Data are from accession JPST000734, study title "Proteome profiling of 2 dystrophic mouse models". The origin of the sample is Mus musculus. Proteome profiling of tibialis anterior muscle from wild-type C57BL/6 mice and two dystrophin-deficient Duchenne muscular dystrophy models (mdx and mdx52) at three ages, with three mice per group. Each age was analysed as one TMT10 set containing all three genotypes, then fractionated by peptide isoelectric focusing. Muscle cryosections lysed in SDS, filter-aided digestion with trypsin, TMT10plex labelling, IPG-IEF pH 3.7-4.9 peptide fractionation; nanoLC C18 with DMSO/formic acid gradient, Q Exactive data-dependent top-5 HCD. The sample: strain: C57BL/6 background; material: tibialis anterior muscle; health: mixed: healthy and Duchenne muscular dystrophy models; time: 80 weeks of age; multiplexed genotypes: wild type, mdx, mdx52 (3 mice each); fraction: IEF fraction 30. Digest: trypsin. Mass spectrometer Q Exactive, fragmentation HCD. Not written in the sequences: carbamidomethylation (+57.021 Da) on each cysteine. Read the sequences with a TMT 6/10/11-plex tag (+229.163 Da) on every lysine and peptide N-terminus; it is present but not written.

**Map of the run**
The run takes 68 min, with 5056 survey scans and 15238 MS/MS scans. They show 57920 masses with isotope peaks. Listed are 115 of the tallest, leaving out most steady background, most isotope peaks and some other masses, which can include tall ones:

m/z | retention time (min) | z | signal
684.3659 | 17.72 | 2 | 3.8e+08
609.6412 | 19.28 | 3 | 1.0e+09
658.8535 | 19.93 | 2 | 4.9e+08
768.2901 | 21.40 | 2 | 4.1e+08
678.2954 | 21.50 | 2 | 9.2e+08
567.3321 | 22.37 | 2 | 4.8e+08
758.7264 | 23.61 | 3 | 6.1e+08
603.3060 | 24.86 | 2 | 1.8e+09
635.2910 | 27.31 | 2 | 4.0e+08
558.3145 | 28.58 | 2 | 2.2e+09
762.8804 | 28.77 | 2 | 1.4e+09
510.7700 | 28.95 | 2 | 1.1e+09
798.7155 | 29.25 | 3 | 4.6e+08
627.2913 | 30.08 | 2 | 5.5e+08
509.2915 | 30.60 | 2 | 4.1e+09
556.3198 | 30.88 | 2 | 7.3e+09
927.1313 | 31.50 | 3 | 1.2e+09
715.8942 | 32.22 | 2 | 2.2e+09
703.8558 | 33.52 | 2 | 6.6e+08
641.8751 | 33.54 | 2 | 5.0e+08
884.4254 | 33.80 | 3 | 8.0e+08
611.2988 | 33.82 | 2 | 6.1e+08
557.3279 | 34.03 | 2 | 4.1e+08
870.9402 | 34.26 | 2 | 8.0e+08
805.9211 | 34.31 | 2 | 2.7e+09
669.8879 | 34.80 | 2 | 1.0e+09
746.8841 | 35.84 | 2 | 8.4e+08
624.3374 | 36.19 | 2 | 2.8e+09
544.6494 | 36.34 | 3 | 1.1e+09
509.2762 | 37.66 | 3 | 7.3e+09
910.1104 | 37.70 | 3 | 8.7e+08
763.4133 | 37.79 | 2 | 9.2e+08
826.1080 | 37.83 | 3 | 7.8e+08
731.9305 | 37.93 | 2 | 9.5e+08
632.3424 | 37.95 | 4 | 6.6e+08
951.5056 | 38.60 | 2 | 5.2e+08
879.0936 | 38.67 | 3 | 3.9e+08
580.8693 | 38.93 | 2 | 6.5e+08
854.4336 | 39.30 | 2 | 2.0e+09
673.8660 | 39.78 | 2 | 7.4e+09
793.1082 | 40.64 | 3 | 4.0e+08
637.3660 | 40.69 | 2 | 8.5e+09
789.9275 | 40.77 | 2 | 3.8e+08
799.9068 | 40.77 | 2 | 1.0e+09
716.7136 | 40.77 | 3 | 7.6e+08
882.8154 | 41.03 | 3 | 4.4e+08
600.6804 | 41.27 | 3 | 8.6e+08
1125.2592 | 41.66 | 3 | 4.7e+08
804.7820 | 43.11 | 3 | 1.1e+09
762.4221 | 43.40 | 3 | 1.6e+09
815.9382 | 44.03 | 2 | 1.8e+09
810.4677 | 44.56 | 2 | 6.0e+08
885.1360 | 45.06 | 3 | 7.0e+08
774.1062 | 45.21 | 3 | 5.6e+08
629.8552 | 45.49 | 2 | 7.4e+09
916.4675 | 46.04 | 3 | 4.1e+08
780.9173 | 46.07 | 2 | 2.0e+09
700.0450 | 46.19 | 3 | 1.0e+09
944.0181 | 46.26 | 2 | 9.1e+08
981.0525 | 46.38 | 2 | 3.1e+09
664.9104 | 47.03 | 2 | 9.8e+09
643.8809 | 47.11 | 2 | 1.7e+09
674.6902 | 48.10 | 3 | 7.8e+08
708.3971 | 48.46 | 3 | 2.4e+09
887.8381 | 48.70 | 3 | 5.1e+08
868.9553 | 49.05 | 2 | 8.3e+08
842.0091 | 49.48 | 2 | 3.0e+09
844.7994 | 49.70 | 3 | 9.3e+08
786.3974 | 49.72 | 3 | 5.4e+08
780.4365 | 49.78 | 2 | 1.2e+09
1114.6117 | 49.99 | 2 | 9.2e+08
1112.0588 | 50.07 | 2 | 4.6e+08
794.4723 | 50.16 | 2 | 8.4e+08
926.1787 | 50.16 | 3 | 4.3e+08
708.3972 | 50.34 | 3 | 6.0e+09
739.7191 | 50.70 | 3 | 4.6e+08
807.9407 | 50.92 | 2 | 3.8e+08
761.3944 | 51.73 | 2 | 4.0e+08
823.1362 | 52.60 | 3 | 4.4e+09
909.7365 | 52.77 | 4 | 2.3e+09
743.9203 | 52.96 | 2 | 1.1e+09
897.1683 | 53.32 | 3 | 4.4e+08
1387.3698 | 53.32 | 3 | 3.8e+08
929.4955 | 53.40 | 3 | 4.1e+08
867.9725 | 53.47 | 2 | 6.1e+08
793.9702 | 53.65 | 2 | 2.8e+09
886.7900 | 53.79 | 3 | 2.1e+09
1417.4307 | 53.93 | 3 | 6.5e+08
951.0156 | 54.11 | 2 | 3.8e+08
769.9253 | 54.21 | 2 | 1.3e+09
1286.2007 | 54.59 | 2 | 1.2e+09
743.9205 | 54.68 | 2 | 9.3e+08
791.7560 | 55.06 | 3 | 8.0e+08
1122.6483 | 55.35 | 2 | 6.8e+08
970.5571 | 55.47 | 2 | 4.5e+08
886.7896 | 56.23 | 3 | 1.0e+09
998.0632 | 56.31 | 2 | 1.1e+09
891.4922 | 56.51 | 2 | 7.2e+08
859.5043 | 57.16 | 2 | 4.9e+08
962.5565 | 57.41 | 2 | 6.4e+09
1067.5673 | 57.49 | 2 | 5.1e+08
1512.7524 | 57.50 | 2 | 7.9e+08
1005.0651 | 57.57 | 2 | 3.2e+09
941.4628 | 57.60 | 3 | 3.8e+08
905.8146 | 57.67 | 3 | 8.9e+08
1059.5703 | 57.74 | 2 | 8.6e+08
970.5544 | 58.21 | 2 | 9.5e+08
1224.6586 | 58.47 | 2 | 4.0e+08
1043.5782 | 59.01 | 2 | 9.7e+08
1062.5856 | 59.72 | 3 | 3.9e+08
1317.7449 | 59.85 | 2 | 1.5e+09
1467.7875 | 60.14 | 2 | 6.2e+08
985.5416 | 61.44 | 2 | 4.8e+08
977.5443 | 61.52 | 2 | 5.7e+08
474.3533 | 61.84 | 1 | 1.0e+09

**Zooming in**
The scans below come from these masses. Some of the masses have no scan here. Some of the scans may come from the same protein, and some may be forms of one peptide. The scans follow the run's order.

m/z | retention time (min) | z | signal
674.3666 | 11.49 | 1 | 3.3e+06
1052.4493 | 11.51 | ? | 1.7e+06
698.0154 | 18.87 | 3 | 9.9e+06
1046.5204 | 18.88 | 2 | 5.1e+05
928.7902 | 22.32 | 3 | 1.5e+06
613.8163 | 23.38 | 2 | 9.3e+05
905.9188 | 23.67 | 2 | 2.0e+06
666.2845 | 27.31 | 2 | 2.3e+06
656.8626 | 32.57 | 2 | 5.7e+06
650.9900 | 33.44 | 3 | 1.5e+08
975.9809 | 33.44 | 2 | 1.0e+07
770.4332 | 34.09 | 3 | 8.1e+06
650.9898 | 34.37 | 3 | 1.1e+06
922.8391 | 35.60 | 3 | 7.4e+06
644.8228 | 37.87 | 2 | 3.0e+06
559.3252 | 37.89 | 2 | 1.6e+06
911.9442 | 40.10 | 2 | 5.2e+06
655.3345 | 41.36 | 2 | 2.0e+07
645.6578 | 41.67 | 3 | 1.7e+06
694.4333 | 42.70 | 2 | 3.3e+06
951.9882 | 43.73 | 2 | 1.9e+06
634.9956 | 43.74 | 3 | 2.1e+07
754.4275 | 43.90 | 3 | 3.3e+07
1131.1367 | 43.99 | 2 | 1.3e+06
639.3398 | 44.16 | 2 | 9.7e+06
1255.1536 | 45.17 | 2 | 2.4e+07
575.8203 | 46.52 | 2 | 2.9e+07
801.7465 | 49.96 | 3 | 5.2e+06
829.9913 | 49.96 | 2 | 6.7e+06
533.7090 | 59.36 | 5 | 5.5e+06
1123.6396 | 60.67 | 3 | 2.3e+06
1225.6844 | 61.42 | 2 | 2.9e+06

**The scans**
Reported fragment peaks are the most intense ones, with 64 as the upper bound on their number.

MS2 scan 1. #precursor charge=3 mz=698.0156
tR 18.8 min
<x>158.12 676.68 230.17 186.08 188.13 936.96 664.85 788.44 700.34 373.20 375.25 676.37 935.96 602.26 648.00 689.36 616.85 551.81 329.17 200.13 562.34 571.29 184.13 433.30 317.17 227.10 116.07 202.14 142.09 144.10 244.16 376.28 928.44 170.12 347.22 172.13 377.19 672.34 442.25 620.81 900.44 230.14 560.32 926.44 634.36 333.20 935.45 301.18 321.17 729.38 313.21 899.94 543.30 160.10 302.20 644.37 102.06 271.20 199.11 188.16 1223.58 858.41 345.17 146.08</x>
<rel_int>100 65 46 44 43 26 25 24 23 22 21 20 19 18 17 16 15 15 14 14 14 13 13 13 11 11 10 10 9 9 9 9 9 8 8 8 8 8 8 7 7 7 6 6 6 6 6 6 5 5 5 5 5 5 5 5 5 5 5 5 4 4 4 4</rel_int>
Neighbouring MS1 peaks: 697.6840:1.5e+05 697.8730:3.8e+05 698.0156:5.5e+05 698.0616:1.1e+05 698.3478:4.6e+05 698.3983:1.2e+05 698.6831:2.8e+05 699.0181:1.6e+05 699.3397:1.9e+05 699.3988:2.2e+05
Sequences that fit: {"M(+15.99)EEEPESARPEEGK": "strong, 90%"}
Protein: SH3 and cysteine-rich domain-containing protein 3 (Stac3, Q8BZ71)
Marked peaks: 102.06 imm(E), 230.17 cleaved tag, 376.28 y1, 433.30 y2, 442.25 b2-CH4SO, 543.30 y8-NH3²⁺, 551.81 y8²⁺, 562.34 y3, 571.29 b3-CH4SO, 664.85 y10²⁺, 676.68 prec-CH4SO³⁺, 700.34 b4-CH4SO, 729.38 y11²⁺, 788.44 y5, 858.41 y13²⁺, 926.44 b6-CH4SO

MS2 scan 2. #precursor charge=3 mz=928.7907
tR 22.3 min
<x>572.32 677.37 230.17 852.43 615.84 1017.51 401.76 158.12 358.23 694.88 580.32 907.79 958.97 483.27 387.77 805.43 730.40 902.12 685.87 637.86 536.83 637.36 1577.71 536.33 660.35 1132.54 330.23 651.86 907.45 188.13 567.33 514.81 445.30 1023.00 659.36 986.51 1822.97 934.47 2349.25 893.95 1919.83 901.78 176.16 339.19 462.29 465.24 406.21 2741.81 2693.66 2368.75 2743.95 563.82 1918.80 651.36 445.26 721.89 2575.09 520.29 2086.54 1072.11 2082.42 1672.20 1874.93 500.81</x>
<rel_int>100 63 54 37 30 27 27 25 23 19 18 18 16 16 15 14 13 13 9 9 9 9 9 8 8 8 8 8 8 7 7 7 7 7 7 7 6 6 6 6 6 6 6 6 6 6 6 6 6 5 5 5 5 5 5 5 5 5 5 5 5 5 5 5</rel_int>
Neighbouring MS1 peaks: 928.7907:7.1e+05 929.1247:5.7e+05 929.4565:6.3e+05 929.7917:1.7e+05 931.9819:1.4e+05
Sequences that fit: {"QSKPEDSASAEDM(+15.99)EQPPGPGPR": "very strong, 99%"}
Protein: Gem-associated protein 5 (Gemin5, Q8BX17)
Marked peaks: 230.17 cleaved tag, 330.23 a1, 339.19 y7²⁺, 358.23 b1, 401.76 b3²⁺, 406.21 internal-PPGPG, 445.26 b2, 445.30 internal-SK, 483.27 y5, 514.81 b5²⁺, 563.82 b6-NH3²⁺, 572.32 b6²⁺, 580.32 y6, 615.84 b7²⁺, 651.36 b8²⁺, 651.86 b8²⁺+i, 660.35 y7-NH3, 677.37 y7, 685.87 b9-H2O²⁺, 694.88 b9²⁺, 721.89 b10-NH3²⁺, 730.40 b10²⁺, 805.43 y8, 852.43 b12²⁺, 907.45 prec-CH4SO³⁺, 907.79 prec-CH4SO³⁺+i, 934.47 y9, 1017.51 y10-CH4SO, 1132.54 y11-CH4SO

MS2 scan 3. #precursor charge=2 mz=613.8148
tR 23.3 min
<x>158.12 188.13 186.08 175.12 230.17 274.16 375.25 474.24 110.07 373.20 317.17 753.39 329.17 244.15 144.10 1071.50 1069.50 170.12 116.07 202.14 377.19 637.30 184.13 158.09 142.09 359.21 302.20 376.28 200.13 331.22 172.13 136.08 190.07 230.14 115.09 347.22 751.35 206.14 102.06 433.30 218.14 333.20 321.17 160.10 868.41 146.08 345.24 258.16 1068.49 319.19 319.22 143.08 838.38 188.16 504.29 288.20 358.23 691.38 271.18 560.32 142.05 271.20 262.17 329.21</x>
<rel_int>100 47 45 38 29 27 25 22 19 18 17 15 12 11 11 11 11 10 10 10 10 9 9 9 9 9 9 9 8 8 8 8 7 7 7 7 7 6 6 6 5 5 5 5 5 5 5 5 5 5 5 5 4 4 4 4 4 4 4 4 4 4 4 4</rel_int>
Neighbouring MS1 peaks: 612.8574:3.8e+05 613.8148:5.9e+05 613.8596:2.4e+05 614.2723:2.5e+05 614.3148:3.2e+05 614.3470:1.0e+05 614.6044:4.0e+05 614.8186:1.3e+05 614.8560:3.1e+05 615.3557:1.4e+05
Sequences that fit: {"EDYNSTLR": "strong, 85%", "EDYNSTIR": "very weak, 15%"}
Protein: Igh protein (Igh, Q6PIP8) (or a close relative)
Marked peaks, assuming the first: 102.06 imm(E), 136.08 imm(Y), 158.09 y1-NH3, 175.12 y1, 230.17 cleaved tag, 271.18 y2-NH3, 288.20 y2, 331.22 a1, 359.21 b1, 377.19 y6²⁺, 474.24 b2, 637.30 b3, 751.35 b4, 753.39 y6, 838.38 b5, 868.41 y7

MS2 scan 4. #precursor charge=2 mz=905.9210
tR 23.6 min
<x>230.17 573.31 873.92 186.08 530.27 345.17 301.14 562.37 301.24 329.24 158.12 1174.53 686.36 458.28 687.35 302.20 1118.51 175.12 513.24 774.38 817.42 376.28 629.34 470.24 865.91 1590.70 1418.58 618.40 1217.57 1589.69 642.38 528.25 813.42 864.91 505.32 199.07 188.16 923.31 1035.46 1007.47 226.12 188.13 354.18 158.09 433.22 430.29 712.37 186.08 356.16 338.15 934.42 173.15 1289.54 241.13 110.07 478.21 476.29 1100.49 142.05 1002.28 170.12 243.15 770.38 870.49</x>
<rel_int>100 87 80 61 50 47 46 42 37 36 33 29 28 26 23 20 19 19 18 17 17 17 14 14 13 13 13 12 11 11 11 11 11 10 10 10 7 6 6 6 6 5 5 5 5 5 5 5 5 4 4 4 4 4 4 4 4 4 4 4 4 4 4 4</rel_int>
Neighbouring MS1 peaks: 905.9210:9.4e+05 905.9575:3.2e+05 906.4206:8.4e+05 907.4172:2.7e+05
Sequences that fit: {"VEDNSCTM(+15.99)VPGGGSR": "very strong, 99%"}
Protein: Dystonin (Dst, Q91ZU6)
Marked peaks: 158.09 y1-NH3, 175.12 y1, 230.17 cleaved tag, 301.24 a1, 329.24 b1, 356.16 internal-PGGGS, 430.29 a2, 433.22 y5, 458.28 b2, 513.24 y6-NH3, 530.27 y6, 573.31 b3, 629.34 y7, 687.35 b4, 712.37 y8-CH4SO, 774.38 b5, 813.42 y9-CH4SO, 873.92 prec-CH4SO²⁺, 934.42 b6, 1007.47 a7, 1035.46 b7, 1118.51 b8-CH4SO, 1174.53 y12-CH4SO, 1217.57 b9-CH4SO

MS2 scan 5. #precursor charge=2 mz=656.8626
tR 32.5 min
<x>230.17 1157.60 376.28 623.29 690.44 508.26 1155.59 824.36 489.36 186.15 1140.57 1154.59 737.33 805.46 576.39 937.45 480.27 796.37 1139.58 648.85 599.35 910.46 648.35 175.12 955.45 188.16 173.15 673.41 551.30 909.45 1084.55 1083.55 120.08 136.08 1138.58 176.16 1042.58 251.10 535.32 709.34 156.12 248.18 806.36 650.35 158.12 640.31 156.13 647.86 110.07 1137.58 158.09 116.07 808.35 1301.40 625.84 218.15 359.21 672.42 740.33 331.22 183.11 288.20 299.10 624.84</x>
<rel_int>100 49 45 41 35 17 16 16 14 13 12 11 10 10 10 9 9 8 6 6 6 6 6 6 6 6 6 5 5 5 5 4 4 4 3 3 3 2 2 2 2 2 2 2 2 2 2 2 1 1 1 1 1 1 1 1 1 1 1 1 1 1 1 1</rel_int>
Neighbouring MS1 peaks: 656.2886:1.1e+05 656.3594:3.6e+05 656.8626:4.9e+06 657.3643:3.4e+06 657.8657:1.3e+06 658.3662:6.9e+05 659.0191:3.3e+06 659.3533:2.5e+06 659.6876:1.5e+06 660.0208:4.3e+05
Sequences that fit: {"YN(+0.98)DNSLK": "moderate, 75%"}
Marked peaks: 136.08 imm(Y), 230.17 cleaved tag, 376.28 y1, 480.27 a2, 489.36 y2, 508.26 b2, 576.39 y3, 623.29 b3, 647.86 prec-H2O²⁺, 648.35 prec-NH3²⁺, 648.85 prec-NH3²⁺+i, 672.42 y4-H2O, 673.41 y4-NH3, 690.44 y4, 709.34 a4, 737.33 b4, 796.37 a5, 805.46 y5, 806.36 b5-H2O, 824.36 b5, 909.45 a6, 937.45 b6

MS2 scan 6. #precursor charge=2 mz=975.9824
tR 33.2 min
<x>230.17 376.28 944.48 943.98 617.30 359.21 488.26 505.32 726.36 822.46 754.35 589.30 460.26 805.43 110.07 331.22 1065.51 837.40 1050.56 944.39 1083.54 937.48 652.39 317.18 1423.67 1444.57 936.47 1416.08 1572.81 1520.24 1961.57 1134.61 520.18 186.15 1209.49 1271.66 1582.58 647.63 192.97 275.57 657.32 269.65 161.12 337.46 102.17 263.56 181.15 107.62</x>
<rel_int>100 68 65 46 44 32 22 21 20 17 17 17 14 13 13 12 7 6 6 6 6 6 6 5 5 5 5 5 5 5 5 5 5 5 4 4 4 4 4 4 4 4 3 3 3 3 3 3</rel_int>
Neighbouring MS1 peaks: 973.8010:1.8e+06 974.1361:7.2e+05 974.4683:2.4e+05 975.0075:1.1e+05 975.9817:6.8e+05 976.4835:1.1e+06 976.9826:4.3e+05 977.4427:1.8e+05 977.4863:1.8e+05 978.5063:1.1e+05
Sequences that fit: {"EEEHM(+15.99)IDW(+31.99)VEK": "strong, 90%"}
Protein: ATP synthase peripheral stalk subunit b, mitochondrial (Atp5pb, Q9CQQ7)
Marked peaks: 110.07 imm(H), 230.17 cleaved tag, 331.22 a1, 359.21 b1, 376.28 y1, 460.26 a2, 488.26 b2, 505.32 y2, 589.30 a3, 617.30 b3, 726.36 a4, 754.35 b4, 805.43 y4-NH3, 822.46 y4, 837.40 b5-CH4SO, 937.48 y5, 943.98 prec-CH4SO²⁺, 944.48 prec-CH4SO²⁺+i, 1050.56 y6, 1065.51 b7-CH4SO

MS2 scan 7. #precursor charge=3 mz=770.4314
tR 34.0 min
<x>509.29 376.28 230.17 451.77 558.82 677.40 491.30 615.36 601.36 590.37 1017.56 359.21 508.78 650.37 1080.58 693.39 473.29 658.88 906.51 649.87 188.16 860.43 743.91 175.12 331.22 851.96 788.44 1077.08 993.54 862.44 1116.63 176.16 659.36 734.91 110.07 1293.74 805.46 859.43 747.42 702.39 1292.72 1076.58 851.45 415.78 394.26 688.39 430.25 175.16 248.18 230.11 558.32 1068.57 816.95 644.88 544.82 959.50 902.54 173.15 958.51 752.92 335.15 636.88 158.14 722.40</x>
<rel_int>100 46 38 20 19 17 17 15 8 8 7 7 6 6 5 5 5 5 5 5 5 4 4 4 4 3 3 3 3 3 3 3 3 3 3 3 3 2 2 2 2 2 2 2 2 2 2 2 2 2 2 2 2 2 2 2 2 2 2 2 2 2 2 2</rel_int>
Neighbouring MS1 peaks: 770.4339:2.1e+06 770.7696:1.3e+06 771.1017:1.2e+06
Sequences that fit: {"EAKDDVISSTQSVDK": "very strong, 99%"}
Protein: Xin actin-binding repeat-containing protein 2 (Xirp2, Q4U4S6)
Marked peaks: 230.11 internal-TQ, 230.17 cleaved tag, 331.22 a1, 359.21 b1, 376.28 y1, 394.26 b3²⁺, 430.25 b2, 451.77 b4²⁺, 473.29 y2-H2O, 491.30 y2, 509.29 b5²⁺, 558.82 b6²⁺, 590.37 y3, 615.36 b7²⁺, 649.87 b8-H2O²⁺, 650.37 b8-H2O²⁺+i, 658.88 b8²⁺, 659.36 internal-AKDD, 677.40 y4, 693.39 b9-H2O²⁺, 702.39 b9²⁺, 743.91 b10-H2O²⁺, 752.92 b10²⁺, 788.44 y5-NH3, 805.46 y5, 816.95 b11²⁺, 851.45 b12-H2O²⁺, 851.96 b12-H2O²⁺+i, 902.54 b4, 906.51 y6, 958.51 b14-H2O²⁺, 993.54 y7, 1017.56 b5, 1080.58 y8, 1116.63 b6, 1292.72 y10

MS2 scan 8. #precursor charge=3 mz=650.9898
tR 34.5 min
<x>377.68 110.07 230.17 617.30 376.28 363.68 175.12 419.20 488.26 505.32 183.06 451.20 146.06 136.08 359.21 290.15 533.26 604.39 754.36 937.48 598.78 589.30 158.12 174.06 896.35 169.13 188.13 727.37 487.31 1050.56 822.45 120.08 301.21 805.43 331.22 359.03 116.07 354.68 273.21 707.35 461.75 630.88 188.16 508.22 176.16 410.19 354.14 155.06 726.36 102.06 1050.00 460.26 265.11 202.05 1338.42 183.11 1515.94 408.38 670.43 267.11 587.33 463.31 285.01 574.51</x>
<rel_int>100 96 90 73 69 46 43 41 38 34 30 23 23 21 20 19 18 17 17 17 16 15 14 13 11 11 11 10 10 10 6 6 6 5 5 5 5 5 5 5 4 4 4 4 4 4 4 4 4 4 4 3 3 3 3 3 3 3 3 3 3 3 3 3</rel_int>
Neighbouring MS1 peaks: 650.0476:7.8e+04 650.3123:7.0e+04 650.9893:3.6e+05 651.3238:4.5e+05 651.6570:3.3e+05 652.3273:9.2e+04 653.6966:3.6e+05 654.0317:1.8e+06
Same neutral mass as scan 6, in a different charge state. The peaks in common include that scan's b2, b3, b4, y1, y2, y4, y5 and y6.
Sequences that fit: {"EEEHM(+15.99)IDW(+31.99)VEK": "strong, 90%"}
Protein: ATP synthase peripheral stalk subunit b, mitochondrial (Atp5pb, Q9CQQ7)
Marked peaks: 102.06 imm(E), 110.07 imm(H), 230.17 cleaved tag, 267.11 internal-EH, 331.22 a1, 359.21 b1, 376.28 y1, 377.68 b4²⁺, 451.20 b5²⁺, 460.26 a2, 487.31 y2-H2O, 488.26 b2, 505.32 y2, 589.30 a3, 604.39 y3, 617.30 b3, 726.36 a4, 754.36 b4, 805.43 y4-NH3, 822.45 y4, 937.48 y5, 1050.56 y6

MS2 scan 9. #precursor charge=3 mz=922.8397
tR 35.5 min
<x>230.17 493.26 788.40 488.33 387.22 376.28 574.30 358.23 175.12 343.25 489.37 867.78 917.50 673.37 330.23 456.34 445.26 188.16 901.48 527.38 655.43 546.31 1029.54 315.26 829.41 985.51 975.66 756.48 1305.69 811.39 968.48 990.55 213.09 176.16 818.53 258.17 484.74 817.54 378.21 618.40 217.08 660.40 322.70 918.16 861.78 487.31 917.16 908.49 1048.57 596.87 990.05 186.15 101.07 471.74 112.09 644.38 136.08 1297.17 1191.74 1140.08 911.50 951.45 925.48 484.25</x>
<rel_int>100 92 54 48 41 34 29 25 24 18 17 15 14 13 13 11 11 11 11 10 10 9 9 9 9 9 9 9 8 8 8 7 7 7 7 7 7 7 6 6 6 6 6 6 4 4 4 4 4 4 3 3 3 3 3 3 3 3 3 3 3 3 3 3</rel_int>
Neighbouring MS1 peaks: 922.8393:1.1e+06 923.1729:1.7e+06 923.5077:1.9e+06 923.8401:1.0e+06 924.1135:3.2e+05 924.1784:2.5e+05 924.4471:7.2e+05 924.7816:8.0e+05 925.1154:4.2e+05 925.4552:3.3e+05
Sequences that fit: {"QSEVDIQTSTEQTDKEIK": "very strong, 99%"}
Protein: Xin actin-binding repeat-containing protein 2 (Xirp2, Q4U4S6)
Marked peaks: 101.07 imm(Q), 230.17 cleaved tag, 330.23 a1, 358.23 b1, 376.28 y1, 445.26 b2, 488.33 y4²⁺, 546.31 a3, 574.30 b3, 618.40 y3, 660.40 y7²⁺, 673.37 b4, 788.40 b5, 901.48 b6, 917.16 prec-NH3³⁺, 975.66 y4, 990.05 y13²⁺, 990.55 y13²⁺+i, 1029.54 b7, 1191.74 y6

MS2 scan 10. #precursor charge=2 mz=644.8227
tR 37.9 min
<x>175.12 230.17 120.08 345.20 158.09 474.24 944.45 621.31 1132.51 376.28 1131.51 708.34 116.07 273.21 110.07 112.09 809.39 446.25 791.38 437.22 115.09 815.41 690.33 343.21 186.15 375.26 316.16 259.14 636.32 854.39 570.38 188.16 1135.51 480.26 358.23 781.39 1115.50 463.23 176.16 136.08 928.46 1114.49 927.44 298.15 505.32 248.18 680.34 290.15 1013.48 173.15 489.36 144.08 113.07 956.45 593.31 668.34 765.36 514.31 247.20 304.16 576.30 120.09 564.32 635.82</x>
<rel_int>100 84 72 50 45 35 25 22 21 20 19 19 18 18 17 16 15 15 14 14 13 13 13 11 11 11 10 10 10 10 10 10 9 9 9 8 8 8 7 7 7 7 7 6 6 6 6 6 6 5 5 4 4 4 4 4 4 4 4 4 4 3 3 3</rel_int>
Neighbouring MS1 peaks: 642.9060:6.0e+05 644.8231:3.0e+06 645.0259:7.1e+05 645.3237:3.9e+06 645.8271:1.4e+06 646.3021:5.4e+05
Sequences that fit: {"DEFSTFGTR": "very strong, 99%"}
Protein: Calcium homeostasis endoplasmic reticulum protein (Cherp, Q8CGZ0)
Marked peaks: 112.09 imm(R-NH3), 120.08 imm(F), 158.09 y1-NH3, 175.12 y1, 230.17 cleaved tag, 259.14 y2-NH3, 316.16 y3-NH3, 345.20 b1, 446.25 a2, 463.23 y4-NH3, 474.24 b2, 480.26 y4, 593.31 a3, 621.31 b3, 635.82 prec-H2O²⁺, 668.34 y6, 680.34 a4, 690.33 b4-H2O, 708.34 b4, 781.39 a5, 791.38 b5-H2O, 809.39 b5, 815.41 y7, 928.46 a6, 944.45 y8, 956.45 b6, 1013.48 b7

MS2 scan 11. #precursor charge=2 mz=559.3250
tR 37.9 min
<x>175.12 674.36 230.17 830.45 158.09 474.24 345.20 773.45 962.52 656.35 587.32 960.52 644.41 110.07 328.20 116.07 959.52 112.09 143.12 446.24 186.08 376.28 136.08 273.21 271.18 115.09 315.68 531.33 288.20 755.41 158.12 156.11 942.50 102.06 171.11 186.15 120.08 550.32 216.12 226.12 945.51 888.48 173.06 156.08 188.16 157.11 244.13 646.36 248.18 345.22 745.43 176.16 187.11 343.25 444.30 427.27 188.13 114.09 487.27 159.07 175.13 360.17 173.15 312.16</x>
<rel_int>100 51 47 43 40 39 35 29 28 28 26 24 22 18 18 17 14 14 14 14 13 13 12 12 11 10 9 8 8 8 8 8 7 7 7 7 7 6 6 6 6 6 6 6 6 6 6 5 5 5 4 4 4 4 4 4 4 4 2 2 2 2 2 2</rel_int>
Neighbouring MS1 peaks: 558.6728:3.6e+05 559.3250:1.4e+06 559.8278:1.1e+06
Sequences that fit: {"DELSVGLR": "very strong, 99%"}
Protein: Unconventional myosin-XVIIIa (Myo18a, A0A4Y5WWJ7)
Marked peaks: 102.06 imm(E), 112.09 imm(R-NH3), 143.12 internal-GL-CO, 157.11 y1-H2O, 158.09 y1-NH3, 171.11 internal-GL, 175.12 y1, 187.11 internal-SV, 226.12 internal-SVG-H2O, 230.17 cleaved tag, 244.13 internal-SVG, 271.18 y2-NH3, 288.20 y2, 328.20 y3-NH3, 345.20 b1, 345.22 y3, 427.27 y4-NH3, 444.30 y4, 446.24 a2, 474.24 b2, 531.33 y5, 550.32 prec-H2O²⁺, 587.32 b3, 644.41 y6, 646.36 a4, 656.35 b4-H2O, 674.36 b4, 755.41 b5-H2O, 773.45 y7, 830.45 b6

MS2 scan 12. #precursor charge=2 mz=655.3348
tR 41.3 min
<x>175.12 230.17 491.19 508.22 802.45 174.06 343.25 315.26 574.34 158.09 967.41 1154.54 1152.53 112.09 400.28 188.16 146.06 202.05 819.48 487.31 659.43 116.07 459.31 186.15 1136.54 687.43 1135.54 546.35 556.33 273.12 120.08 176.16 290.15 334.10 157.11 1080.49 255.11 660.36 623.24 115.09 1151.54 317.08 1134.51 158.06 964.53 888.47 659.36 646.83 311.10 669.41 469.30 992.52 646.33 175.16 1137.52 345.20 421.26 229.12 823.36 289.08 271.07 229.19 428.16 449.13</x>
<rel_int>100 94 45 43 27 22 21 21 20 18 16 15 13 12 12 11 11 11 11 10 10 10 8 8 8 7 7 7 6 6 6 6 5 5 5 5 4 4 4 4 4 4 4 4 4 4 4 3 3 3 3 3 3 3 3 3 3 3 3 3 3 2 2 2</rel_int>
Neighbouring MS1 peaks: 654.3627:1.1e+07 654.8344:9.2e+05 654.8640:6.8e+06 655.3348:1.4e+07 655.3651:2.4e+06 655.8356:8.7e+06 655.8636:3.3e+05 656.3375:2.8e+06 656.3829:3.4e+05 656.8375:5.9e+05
Sequences that fit: {"LGSSLDW(+31.99)DR": "strong, 90%"}
Protein: Valine--tRNA ligase (Vars1, Q9Z1Q9)
Marked peaks: 112.09 imm(R-NH3), 157.11 y1-H2O, 158.09 y1-NH3, 175.12 y1, 229.12 internal-LD, 230.17 cleaved tag, 273.12 y2-NH3, 290.15 y2, 315.26 a1, 334.10 internal-DW(+31.99), 343.25 b1, 400.28 b2, 449.13 internal-DW(+31.99)D, 459.31 a3, 469.30 b3-H2O, 487.31 b3, 491.19 y3-NH3, 508.22 y3, 546.35 a4, 556.33 b4-H2O, 574.34 b4, 623.24 y4, 646.33 prec-H2O²⁺, 646.83 prec-H2O²⁺+i, 659.43 a5, 669.41 b5-H2O, 687.43 b5, 802.45 b6, 823.36 y6, 967.41 y8

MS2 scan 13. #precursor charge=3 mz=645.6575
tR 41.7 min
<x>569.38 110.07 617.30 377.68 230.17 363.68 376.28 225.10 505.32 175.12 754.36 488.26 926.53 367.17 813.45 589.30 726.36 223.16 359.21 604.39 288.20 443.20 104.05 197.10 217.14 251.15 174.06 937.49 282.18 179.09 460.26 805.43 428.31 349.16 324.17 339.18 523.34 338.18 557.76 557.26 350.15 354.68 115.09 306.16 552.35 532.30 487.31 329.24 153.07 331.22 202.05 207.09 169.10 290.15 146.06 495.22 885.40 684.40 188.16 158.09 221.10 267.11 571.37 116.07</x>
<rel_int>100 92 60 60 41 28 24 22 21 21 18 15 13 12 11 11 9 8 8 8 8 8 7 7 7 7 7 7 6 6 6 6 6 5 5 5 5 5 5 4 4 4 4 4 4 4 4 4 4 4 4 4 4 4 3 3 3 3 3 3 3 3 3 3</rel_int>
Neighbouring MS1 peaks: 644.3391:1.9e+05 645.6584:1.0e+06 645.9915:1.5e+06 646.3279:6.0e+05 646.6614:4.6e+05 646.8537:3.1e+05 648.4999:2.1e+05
Compared with scan 8, the neutral mass is about 16.00 Da lighter. Recurring here: that scan's b2, b3, b4, b4²⁺, y1, y2, y3 and y5. Shifted by that mass, divided by the ion's charge: that scan's b5²⁺ to 443.20.
Sequences that fit: {"EEEHMIDW(+31.99)VEK": "strong, 90%"}
Protein: ATP synthase peripheral stalk subunit b, mitochondrial (Atp5pb, Q9CQQ7)
Marked peaks: 104.05 imm(M), 110.07 imm(H), 230.17 cleaved tag, 267.11 internal-EH, 331.22 a1, 359.21 b1, 376.28 y1, 377.68 b4²⁺, 443.20 b5²⁺, 460.26 a2, 487.31 y2-H2O, 488.26 b2, 505.32 y2, 557.26 b7²⁺, 557.76 b7²⁺+i, 589.30 a3, 604.39 y3, 617.30 b3, 726.36 a4, 754.36 b4, 805.43 y4-NH3, 885.40 b5, 937.49 y5

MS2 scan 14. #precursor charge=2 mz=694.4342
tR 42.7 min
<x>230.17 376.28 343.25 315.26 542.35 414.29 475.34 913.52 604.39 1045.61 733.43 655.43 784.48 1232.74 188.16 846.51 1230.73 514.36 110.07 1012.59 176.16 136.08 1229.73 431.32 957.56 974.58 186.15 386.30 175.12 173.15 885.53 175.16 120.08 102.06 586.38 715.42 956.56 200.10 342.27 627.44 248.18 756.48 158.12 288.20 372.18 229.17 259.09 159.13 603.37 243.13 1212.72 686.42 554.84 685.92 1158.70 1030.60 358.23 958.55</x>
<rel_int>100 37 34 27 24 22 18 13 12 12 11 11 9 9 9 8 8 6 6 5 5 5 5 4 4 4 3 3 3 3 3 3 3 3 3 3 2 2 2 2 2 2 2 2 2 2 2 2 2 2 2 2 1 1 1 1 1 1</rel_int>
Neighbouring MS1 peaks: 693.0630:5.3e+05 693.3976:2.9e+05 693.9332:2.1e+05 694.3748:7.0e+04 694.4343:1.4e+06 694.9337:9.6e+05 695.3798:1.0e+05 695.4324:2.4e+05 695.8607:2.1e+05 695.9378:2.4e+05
Sequences that fit: {"IAQLEEVK": "very strong, 99%"}
Protein: ATP synthase peripheral stalk subunit b, mitochondrial (Atp5pb, Q9CQQ7)
Marked peaks: 102.06 imm(E), 200.10 internal-AQ, 230.17 cleaved tag, 243.13 internal-LE, 259.09 internal-EE, 315.26 a1, 343.25 b1, 372.18 internal-LEE, 376.28 y1, 386.30 a2, 414.29 b2, 475.34 y2, 514.36 a3, 542.35 b3, 586.38 y3-H2O, 604.39 y3, 627.44 a4, 655.43 b4, 685.92 prec-NH3²⁺, 686.42 prec-NH3²⁺+i, 715.42 y4-H2O, 733.43 y4, 756.48 a5, 784.48 b5, 846.51 y5, 885.53 a6, 913.52 b6, 956.56 y6-H2O, 974.58 y6, 1012.59 b7, 1045.61 y7

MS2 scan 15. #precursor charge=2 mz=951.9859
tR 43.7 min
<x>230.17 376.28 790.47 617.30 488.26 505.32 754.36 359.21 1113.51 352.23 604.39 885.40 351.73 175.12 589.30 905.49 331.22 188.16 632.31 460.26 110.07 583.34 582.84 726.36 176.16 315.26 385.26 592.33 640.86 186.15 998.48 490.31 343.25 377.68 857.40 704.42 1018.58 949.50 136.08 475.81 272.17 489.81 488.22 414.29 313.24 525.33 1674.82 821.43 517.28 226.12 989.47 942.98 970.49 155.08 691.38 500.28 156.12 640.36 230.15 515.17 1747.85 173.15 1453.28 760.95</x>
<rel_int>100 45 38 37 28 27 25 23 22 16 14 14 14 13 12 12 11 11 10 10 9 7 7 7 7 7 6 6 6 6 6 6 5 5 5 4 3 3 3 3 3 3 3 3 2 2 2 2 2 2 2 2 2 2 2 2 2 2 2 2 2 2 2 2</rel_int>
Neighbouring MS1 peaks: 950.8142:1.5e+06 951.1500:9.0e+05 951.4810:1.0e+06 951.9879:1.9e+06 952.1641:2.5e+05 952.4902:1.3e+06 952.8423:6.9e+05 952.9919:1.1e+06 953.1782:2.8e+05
Against scan 13, this peptide measures about 31.99 Da lighter. Recurring here: that scan's b1, b2, b3, b4, b5, y1, y2 and y3. Moved by the same mass: that scan's y5 to 905.49.
Sequences that fit: {"EEEHMIDWVEK": "very strong, 99%"}
Protein: ATP synthase peripheral stalk subunit b, mitochondrial (Atp5pb, Q9CQQ7)
Marked peaks: 110.07 imm(H), 230.17 cleaved tag, 331.22 a1, 359.21 b1, 376.28 y1, 460.26 a2, 488.26 b2, 505.32 y2, 589.30 a3, 604.39 y3, 617.30 b3, 726.36 a4, 754.36 b4, 790.47 y4, 857.40 a5, 885.40 b5, 905.49 y5, 942.98 prec-H2O²⁺, 970.49 a6, 998.48 b6, 1018.58 y6, 1113.51 b7

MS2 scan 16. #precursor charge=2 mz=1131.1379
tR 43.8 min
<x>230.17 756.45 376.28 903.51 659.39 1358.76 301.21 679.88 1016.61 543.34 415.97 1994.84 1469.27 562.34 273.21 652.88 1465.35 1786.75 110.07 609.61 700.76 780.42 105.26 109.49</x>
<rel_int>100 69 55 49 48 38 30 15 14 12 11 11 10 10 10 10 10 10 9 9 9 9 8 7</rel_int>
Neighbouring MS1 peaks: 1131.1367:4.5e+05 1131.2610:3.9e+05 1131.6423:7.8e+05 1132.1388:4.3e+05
Sequences that fit: {"ALEKDDLDFPPGEK": "very strong, 99%"}
Protein: SH3 and cysteine-rich domain-containing protein 3 (Stac3, Q8BZ71)
Marked peaks: 230.17 cleaved tag, 273.21 a1, 301.21 b1, 376.28 y1, 543.34 b3, 562.34 y3, 659.39 y4, 679.88 b8²⁺, 756.45 y5, 903.51 y6, 1358.76 b8

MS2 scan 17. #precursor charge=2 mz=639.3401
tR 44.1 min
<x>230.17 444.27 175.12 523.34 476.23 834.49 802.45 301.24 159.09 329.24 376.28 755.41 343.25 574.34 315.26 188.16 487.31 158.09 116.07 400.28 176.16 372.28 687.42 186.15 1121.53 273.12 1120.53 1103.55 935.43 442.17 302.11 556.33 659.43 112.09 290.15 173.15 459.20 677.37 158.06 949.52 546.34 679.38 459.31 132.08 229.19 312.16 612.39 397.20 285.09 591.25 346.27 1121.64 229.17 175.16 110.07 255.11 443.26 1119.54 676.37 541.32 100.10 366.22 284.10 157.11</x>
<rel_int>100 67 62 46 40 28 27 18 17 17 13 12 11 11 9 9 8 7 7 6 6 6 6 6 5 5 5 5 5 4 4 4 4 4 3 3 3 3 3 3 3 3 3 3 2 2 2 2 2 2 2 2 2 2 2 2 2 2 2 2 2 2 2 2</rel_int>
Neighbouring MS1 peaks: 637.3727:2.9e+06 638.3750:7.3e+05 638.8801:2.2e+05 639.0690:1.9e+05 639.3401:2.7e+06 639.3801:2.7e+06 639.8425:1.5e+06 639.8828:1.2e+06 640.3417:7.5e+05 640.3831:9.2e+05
Against scan 12, this peptide measures about 31.99 Da lighter. Recurring here: scan 12's b1, b2, b3, b4, b5, b6, y1 and y2. Moved by the same mass: that scan's y3 to 476.23, y4 to 591.25, y8 to 935.43.
Sequences that fit: {"LGSSLDWDR": "very strong, 99%"}
Protein: Valine--tRNA ligase (Vars1, Q9Z1Q9)
Marked peaks: 112.09 imm(R-NH3), 157.11 y1-H2O, 158.09 y1-NH3, 159.09 imm(W), 175.12 y1, 230.17 cleaved tag, 273.12 y2-NH3, 290.15 y2, 315.26 a1, 343.25 b1, 372.28 a2, 400.28 b2, 459.20 y3-NH3, 459.31 a3, 476.23 y3, 487.31 b3, 546.34 a4, 556.33 b4-H2O, 574.34 b4, 591.25 y4, 659.43 a5, 687.42 b5, 802.45 b6, 935.43 y8, 1103.55 b8

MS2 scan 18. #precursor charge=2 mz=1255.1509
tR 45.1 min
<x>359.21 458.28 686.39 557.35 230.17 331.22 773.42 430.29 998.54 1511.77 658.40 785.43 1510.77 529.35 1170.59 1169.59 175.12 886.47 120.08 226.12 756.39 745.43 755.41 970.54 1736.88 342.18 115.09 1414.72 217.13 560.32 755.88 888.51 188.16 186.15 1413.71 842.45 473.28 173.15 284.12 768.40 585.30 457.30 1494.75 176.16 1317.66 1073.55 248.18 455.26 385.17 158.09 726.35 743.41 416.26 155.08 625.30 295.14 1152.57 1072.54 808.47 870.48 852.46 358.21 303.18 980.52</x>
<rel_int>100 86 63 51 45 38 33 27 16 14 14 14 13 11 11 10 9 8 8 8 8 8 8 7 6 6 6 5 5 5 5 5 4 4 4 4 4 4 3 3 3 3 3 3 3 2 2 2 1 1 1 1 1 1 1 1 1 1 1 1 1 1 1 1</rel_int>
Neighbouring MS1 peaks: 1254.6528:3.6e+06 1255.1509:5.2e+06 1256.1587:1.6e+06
Sequences that fit: {"EVVESPQPPFPGETPQSGLQR selected as M+1": "strong, 90%"}
Protein: SH3 and cysteine-rich domain-containing protein 3 (Stac3, Q8BZ71)
Marked peaks: 120.08 imm(F), 155.08 internal-PG, 158.09 y1-NH3, 175.12 y1, 226.12 internal-PQ, 230.17 cleaved tag, 284.12 internal-PGE, 303.18 y2, 331.22 a1, 342.18 internal-PPF, 359.21 b1, 385.17 internal-PGET, 416.26 y3, 430.29 a2, 458.28 b2, 473.28 y4, 529.35 a3, 557.35 b3, 560.32 y5, 585.30 y11²⁺, 625.30 internal-PPFPGE, 658.40 a4, 686.39 b4, 745.43 a5, 755.41 b5-H2O, 755.88 y14²⁺, 756.39 y14²⁺+i, 768.40 y7-NH3, 773.42 b5, 785.43 y7, 852.46 b6-H2O, 870.48 b6, 886.47 y8, 970.54 a7, 980.52 b7-H2O, 998.54 b7, 1072.54 y10, 1152.57 y11-NH3, 1169.59 y11, 1170.59 y11+i, 1413.71 y13, 1414.72 y13+i, 1510.77 y14, 1511.77 y14+i

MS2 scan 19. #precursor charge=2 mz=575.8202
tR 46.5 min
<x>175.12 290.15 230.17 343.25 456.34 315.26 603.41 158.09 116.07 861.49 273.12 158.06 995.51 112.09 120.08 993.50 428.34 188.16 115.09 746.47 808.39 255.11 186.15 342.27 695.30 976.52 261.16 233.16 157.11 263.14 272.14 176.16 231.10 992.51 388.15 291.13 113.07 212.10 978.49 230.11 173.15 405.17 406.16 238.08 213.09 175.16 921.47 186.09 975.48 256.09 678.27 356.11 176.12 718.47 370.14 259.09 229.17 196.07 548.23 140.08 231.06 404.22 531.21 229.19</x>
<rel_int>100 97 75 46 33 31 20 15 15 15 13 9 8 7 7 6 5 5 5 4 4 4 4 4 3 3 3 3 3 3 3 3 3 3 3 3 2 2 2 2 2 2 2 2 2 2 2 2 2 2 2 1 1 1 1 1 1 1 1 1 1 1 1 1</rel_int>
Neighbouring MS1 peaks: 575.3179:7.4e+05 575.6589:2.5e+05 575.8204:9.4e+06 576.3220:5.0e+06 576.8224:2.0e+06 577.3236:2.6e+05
Sequences that fit: {"IIFE(+14.02)DDR": "strong, 90%"}
Protein: Adenosine 5'-monophosphoramidase HINT1 (Hint1, P70349)
Marked peaks: 112.09 imm(R-NH3), 120.08 imm(F), 157.11 y1-H2O, 158.09 y1-NH3, 175.12 y1, 230.17 cleaved tag, 231.06 internal-DD, 231.10 internal-E(+14.02)D-CO, 233.16 internal-IF-CO, 259.09 internal-E(+14.02)D, 261.16 internal-IF, 263.14 internal-FE(+14.02)-CO, 272.14 y2-H2O, 273.12 y2-NH3, 290.15 y2, 291.13 internal-FE(+14.02), 315.26 a1, 343.25 b1, 388.15 y3-NH3, 404.22 internal-IFE(+14.02), 405.17 y3, 406.16 internal-FE(+14.02)D, 428.34 a2, 456.34 b2, 531.21 y4-NH3, 548.23 y4, 603.41 b3, 678.27 y5-NH3, 695.30 y5, 718.47 a4, 746.47 b4, 808.39 y6, 861.49 b5, 976.52 b6

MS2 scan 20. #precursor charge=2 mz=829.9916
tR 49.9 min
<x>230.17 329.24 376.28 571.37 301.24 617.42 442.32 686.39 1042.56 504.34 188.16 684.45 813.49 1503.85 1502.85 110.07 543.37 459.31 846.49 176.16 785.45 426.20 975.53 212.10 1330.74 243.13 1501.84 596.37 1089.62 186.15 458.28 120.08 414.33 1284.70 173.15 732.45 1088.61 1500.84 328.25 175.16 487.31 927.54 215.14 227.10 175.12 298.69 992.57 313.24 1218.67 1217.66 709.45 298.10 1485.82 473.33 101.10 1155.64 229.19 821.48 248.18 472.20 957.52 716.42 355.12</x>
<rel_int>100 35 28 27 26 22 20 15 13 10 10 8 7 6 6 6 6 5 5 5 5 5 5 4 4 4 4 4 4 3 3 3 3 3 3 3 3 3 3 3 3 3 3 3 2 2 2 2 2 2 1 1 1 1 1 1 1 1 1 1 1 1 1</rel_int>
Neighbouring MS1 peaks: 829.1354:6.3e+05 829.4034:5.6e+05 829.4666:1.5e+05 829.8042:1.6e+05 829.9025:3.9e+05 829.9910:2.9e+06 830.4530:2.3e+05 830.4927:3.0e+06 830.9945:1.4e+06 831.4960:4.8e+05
Sequences that fit: {"VLELENDLQK": "very strong, 99%"}
Protein: Huntingtin-interacting protein 1 (Hip1, Q8VD75)
Marked peaks: 215.14 internal-LE-CO, 230.17 cleaved tag, 243.13 internal-LE, 301.24 a1, 329.24 b1, 376.28 y1, 414.33 a2, 442.32 b2, 472.20 internal-LEND, 487.31 y2-NH3, 504.34 y2, 543.37 a3, 571.37 b3, 617.42 y3, 684.45 b4, 732.45 y4, 813.49 b5, 821.48 prec-NH3²⁺, 846.49 y5, 927.54 b6, 957.52 y6-H2O, 975.53 y6, 1042.56 b7, 1088.61 y7, 1089.62 y7+i, 1155.64 b8, 1217.66 y8, 1218.67 y8+i, 1330.74 y9

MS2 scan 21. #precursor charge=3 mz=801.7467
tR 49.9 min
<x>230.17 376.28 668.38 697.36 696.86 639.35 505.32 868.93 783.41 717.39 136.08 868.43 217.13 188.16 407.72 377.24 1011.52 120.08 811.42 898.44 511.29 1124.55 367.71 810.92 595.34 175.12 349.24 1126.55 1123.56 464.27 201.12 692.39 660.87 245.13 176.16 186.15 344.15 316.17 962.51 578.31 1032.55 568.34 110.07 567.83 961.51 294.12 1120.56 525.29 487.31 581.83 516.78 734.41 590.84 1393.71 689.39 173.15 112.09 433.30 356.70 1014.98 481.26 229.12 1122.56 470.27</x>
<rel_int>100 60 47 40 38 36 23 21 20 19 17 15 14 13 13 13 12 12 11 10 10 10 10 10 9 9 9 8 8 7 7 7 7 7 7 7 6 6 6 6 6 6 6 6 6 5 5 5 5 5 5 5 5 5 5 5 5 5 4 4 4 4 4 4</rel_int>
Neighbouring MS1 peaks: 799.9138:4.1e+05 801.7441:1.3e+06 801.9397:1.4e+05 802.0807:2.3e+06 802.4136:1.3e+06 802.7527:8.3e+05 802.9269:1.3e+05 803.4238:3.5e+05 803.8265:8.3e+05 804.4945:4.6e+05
Sequences that fit: {"FSNRPFALDDLDDYEK": "very strong, 99%"}
Protein: Tubulin--tyrosine ligase-like protein 12 (Ttll12, Q3UDE2)
Marked peaks: 112.09 imm(R-NH3), 120.08 imm(F), 136.08 imm(Y), 201.12 internal-LD-CO, 217.13 internal-PF-CO, 229.12 internal-LD, 230.17 cleaved tag, 245.13 internal-PF, 316.17 internal-PFA, 344.15 internal-LDD, 349.24 a1, 367.71 b4²⁺, 376.28 y1, 377.24 b1, 407.72 b5-NH3²⁺, 464.27 b2, 481.26 b6-NH3²⁺, 487.31 y2-H2O, 505.32 y2, 516.78 b7-NH3²⁺, 525.29 b7²⁺, 578.31 b3, 581.83 b8²⁺, 639.35 b9²⁺, 668.38 y3, 696.86 b10²⁺, 697.36 b10²⁺+i, 717.39 b4-NH3, 734.41 b4, 783.41 y4, 810.92 b12²⁺, 811.42 b12²⁺+i, 868.43 b13²⁺, 868.93 b13²⁺+i, 898.44 y5, 961.51 b6-NH3, 962.51 b6-NH3+i, 1011.52 y6, 1032.55 b7-NH3, 1126.55 y7

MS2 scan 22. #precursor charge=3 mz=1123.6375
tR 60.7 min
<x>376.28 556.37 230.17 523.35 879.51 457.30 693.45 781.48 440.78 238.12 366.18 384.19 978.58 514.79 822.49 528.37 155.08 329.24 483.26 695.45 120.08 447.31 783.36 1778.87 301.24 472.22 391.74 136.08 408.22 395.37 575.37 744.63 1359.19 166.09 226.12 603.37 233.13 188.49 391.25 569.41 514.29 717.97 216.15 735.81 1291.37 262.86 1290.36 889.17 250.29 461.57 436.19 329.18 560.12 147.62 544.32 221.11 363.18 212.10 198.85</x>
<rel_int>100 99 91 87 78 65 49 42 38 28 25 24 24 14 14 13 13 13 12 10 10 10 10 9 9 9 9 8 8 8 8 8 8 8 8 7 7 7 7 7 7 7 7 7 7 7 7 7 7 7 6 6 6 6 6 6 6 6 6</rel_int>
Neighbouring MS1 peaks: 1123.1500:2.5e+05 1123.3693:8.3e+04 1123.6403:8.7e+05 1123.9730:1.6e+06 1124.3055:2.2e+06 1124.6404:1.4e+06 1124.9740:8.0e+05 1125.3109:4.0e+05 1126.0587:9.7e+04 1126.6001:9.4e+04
Sequences that fit: {"VQVPQVM(+15.99)LELPGTQVAGGDLLVGEGIFK": "strong, 90%"}
Protein: Periaxin (Prx, O55103)
Marked peaks: 120.08 imm(F), 155.08 internal-PG, 226.12 internal-PQ, 230.17 cleaved tag, 301.24 a1, 329.18 internal-TQV, 329.24 b1, 376.28 y1, 384.19 internal-PGTQ, 457.30 b2, 472.22 internal-PQVM(+15.99), 483.26 internal-PGTQV, 523.35 y2, 528.37 a3, 556.37 b3, 693.45 y4, 781.48 b5, 822.49 y5, 879.51 y6, 978.58 y7

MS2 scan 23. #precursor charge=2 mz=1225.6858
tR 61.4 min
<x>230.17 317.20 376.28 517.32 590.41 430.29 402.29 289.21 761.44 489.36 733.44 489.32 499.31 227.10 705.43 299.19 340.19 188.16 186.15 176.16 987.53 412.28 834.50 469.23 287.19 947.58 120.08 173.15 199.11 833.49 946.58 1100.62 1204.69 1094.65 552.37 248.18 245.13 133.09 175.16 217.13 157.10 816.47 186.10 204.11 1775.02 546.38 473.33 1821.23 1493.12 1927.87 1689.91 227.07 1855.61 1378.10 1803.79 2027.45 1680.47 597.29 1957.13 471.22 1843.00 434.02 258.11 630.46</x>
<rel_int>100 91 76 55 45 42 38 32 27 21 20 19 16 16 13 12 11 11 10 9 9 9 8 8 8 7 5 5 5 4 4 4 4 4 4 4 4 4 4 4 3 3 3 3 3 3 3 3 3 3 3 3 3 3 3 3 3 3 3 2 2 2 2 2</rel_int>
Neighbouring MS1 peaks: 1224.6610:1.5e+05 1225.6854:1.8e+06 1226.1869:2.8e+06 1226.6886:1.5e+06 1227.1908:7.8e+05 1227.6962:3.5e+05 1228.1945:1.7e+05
Sequences that fit: {"SISPFPELEQFLQDTIK": "very strong, 99%"}
Protein: FAD synthase (Flad1, Q8R123)
Marked peaks: 120.08 imm(F), 199.11 internal-PE-CO, 217.13 internal-PF-CO, 227.10 internal-PE, 230.17 cleaved tag, 245.13 internal-PF, 258.11 internal-EQ, 289.21 a1, 317.20 b1, 340.19 internal-PEL, 376.28 y1, 402.29 a2, 412.28 b2-H2O, 430.29 b2, 469.23 internal-PELE, 471.22 internal-PFPE, 489.32 a3, 489.36 y2, 499.31 b3-H2O, 517.32 b3, 590.41 y3, 597.29 internal-PELEQ, 705.43 y4, 733.44 a5, 761.44 b5, 816.47 y5-NH3, 833.49 y5, 946.58 y6, 987.53 b7, 1100.62 b8, 1204.69 y8-NH3

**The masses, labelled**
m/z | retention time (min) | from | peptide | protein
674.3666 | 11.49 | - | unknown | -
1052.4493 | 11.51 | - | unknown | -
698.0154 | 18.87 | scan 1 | M(+15.99)EEEPESARPEEGK | Stac3
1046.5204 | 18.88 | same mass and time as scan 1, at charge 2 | M(+15.99)EEEPESARPEEGK | Stac3
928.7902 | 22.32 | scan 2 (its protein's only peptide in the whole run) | QSKPEDSASAEDM(+15.99)EQPPGPGPR | Gemin5 (rests on one peptide)
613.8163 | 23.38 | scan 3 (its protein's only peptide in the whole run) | EDYNSTLR | Igh (or a close relative) (rests on one peptide)
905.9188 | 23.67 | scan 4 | VEDNSCTM(+15.99)VPGGGSR | Dst
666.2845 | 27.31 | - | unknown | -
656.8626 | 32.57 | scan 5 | YN(+0.98)DNSLK (uncertain) | -
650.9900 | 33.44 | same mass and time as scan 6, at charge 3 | EEEHM(+15.99)IDW(+31.99)VEK | Atp5pb
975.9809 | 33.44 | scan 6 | EEEHM(+15.99)IDW(+31.99)VEK | Atp5pb
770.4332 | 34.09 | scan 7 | EAKDDVISSTQSVDK | Xirp2
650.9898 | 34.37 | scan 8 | EEEHM(+15.99)IDW(+31.99)VEK | Atp5pb
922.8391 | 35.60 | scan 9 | QSEVDIQTSTEQTDKEIK | Xirp2
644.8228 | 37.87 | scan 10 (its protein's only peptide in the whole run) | DEFSTFGTR | Cherp (rests on one peptide)
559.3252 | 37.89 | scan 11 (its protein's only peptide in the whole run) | DELSVGLR | Myo18a (rests on one peptide)
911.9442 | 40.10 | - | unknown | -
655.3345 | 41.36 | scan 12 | LGSSLDW(+31.99)DR | Vars1
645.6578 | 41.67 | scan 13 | EEEHMIDW(+31.99)VEK | Atp5pb
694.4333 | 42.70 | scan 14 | IAQLEEVK | Atp5pb
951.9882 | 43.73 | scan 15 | EEEHMIDWVEK | Atp5pb
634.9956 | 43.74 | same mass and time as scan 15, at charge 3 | EEEHMIDWVEK | Atp5pb
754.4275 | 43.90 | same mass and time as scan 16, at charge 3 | ALEKDDLDFPPGEK | Stac3
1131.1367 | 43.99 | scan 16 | ALEKDDLDFPPGEK | Stac3
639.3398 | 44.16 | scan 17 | LGSSLDWDR | Vars1
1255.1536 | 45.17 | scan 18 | EVVESPQPPFPGETPQSGLQR selected as M+1 | Stac3
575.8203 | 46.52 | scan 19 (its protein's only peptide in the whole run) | IIFE(+14.02)DDR | Hint1 (rests on one peptide)
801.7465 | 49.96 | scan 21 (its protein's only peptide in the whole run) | FSNRPFALDDLDDYEK | Ttll12 (rests on one peptide)
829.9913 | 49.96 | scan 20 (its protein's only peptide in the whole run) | VLELENDLQK | Hip1 (rests on one peptide)
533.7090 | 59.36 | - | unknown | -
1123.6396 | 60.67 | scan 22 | VQVPQVM(+15.99)LELPGTQVAGGDLLVGEGIFK | Prx
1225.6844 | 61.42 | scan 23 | SISPFPELEQFLQDTIK | Flad1

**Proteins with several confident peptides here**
- Scans 1, 16 and 18: 3 peptides of SH3 and cysteine-rich domain-containing protein 3 (Stac3, Q8BZ71). These scans cover residues 5-25, 202-215 and 256-269 of its 360 residues.
- Scans 6, 8, 13, 14 and 15: 2 peptides of ATP synthase peripheral stalk subunit b, mitochondrial (Atp5pb, Q9CQQ7). These scans cover residues 132-139 and 211-221 of its 256 residues.
- Scans 7 and 9: 2 peptides of Xin actin-binding repeat-containing protein 2 (Xirp2, Q4U4S6). These scans cover residues 1875-1889 and 2475-2492 of its 3784 residues.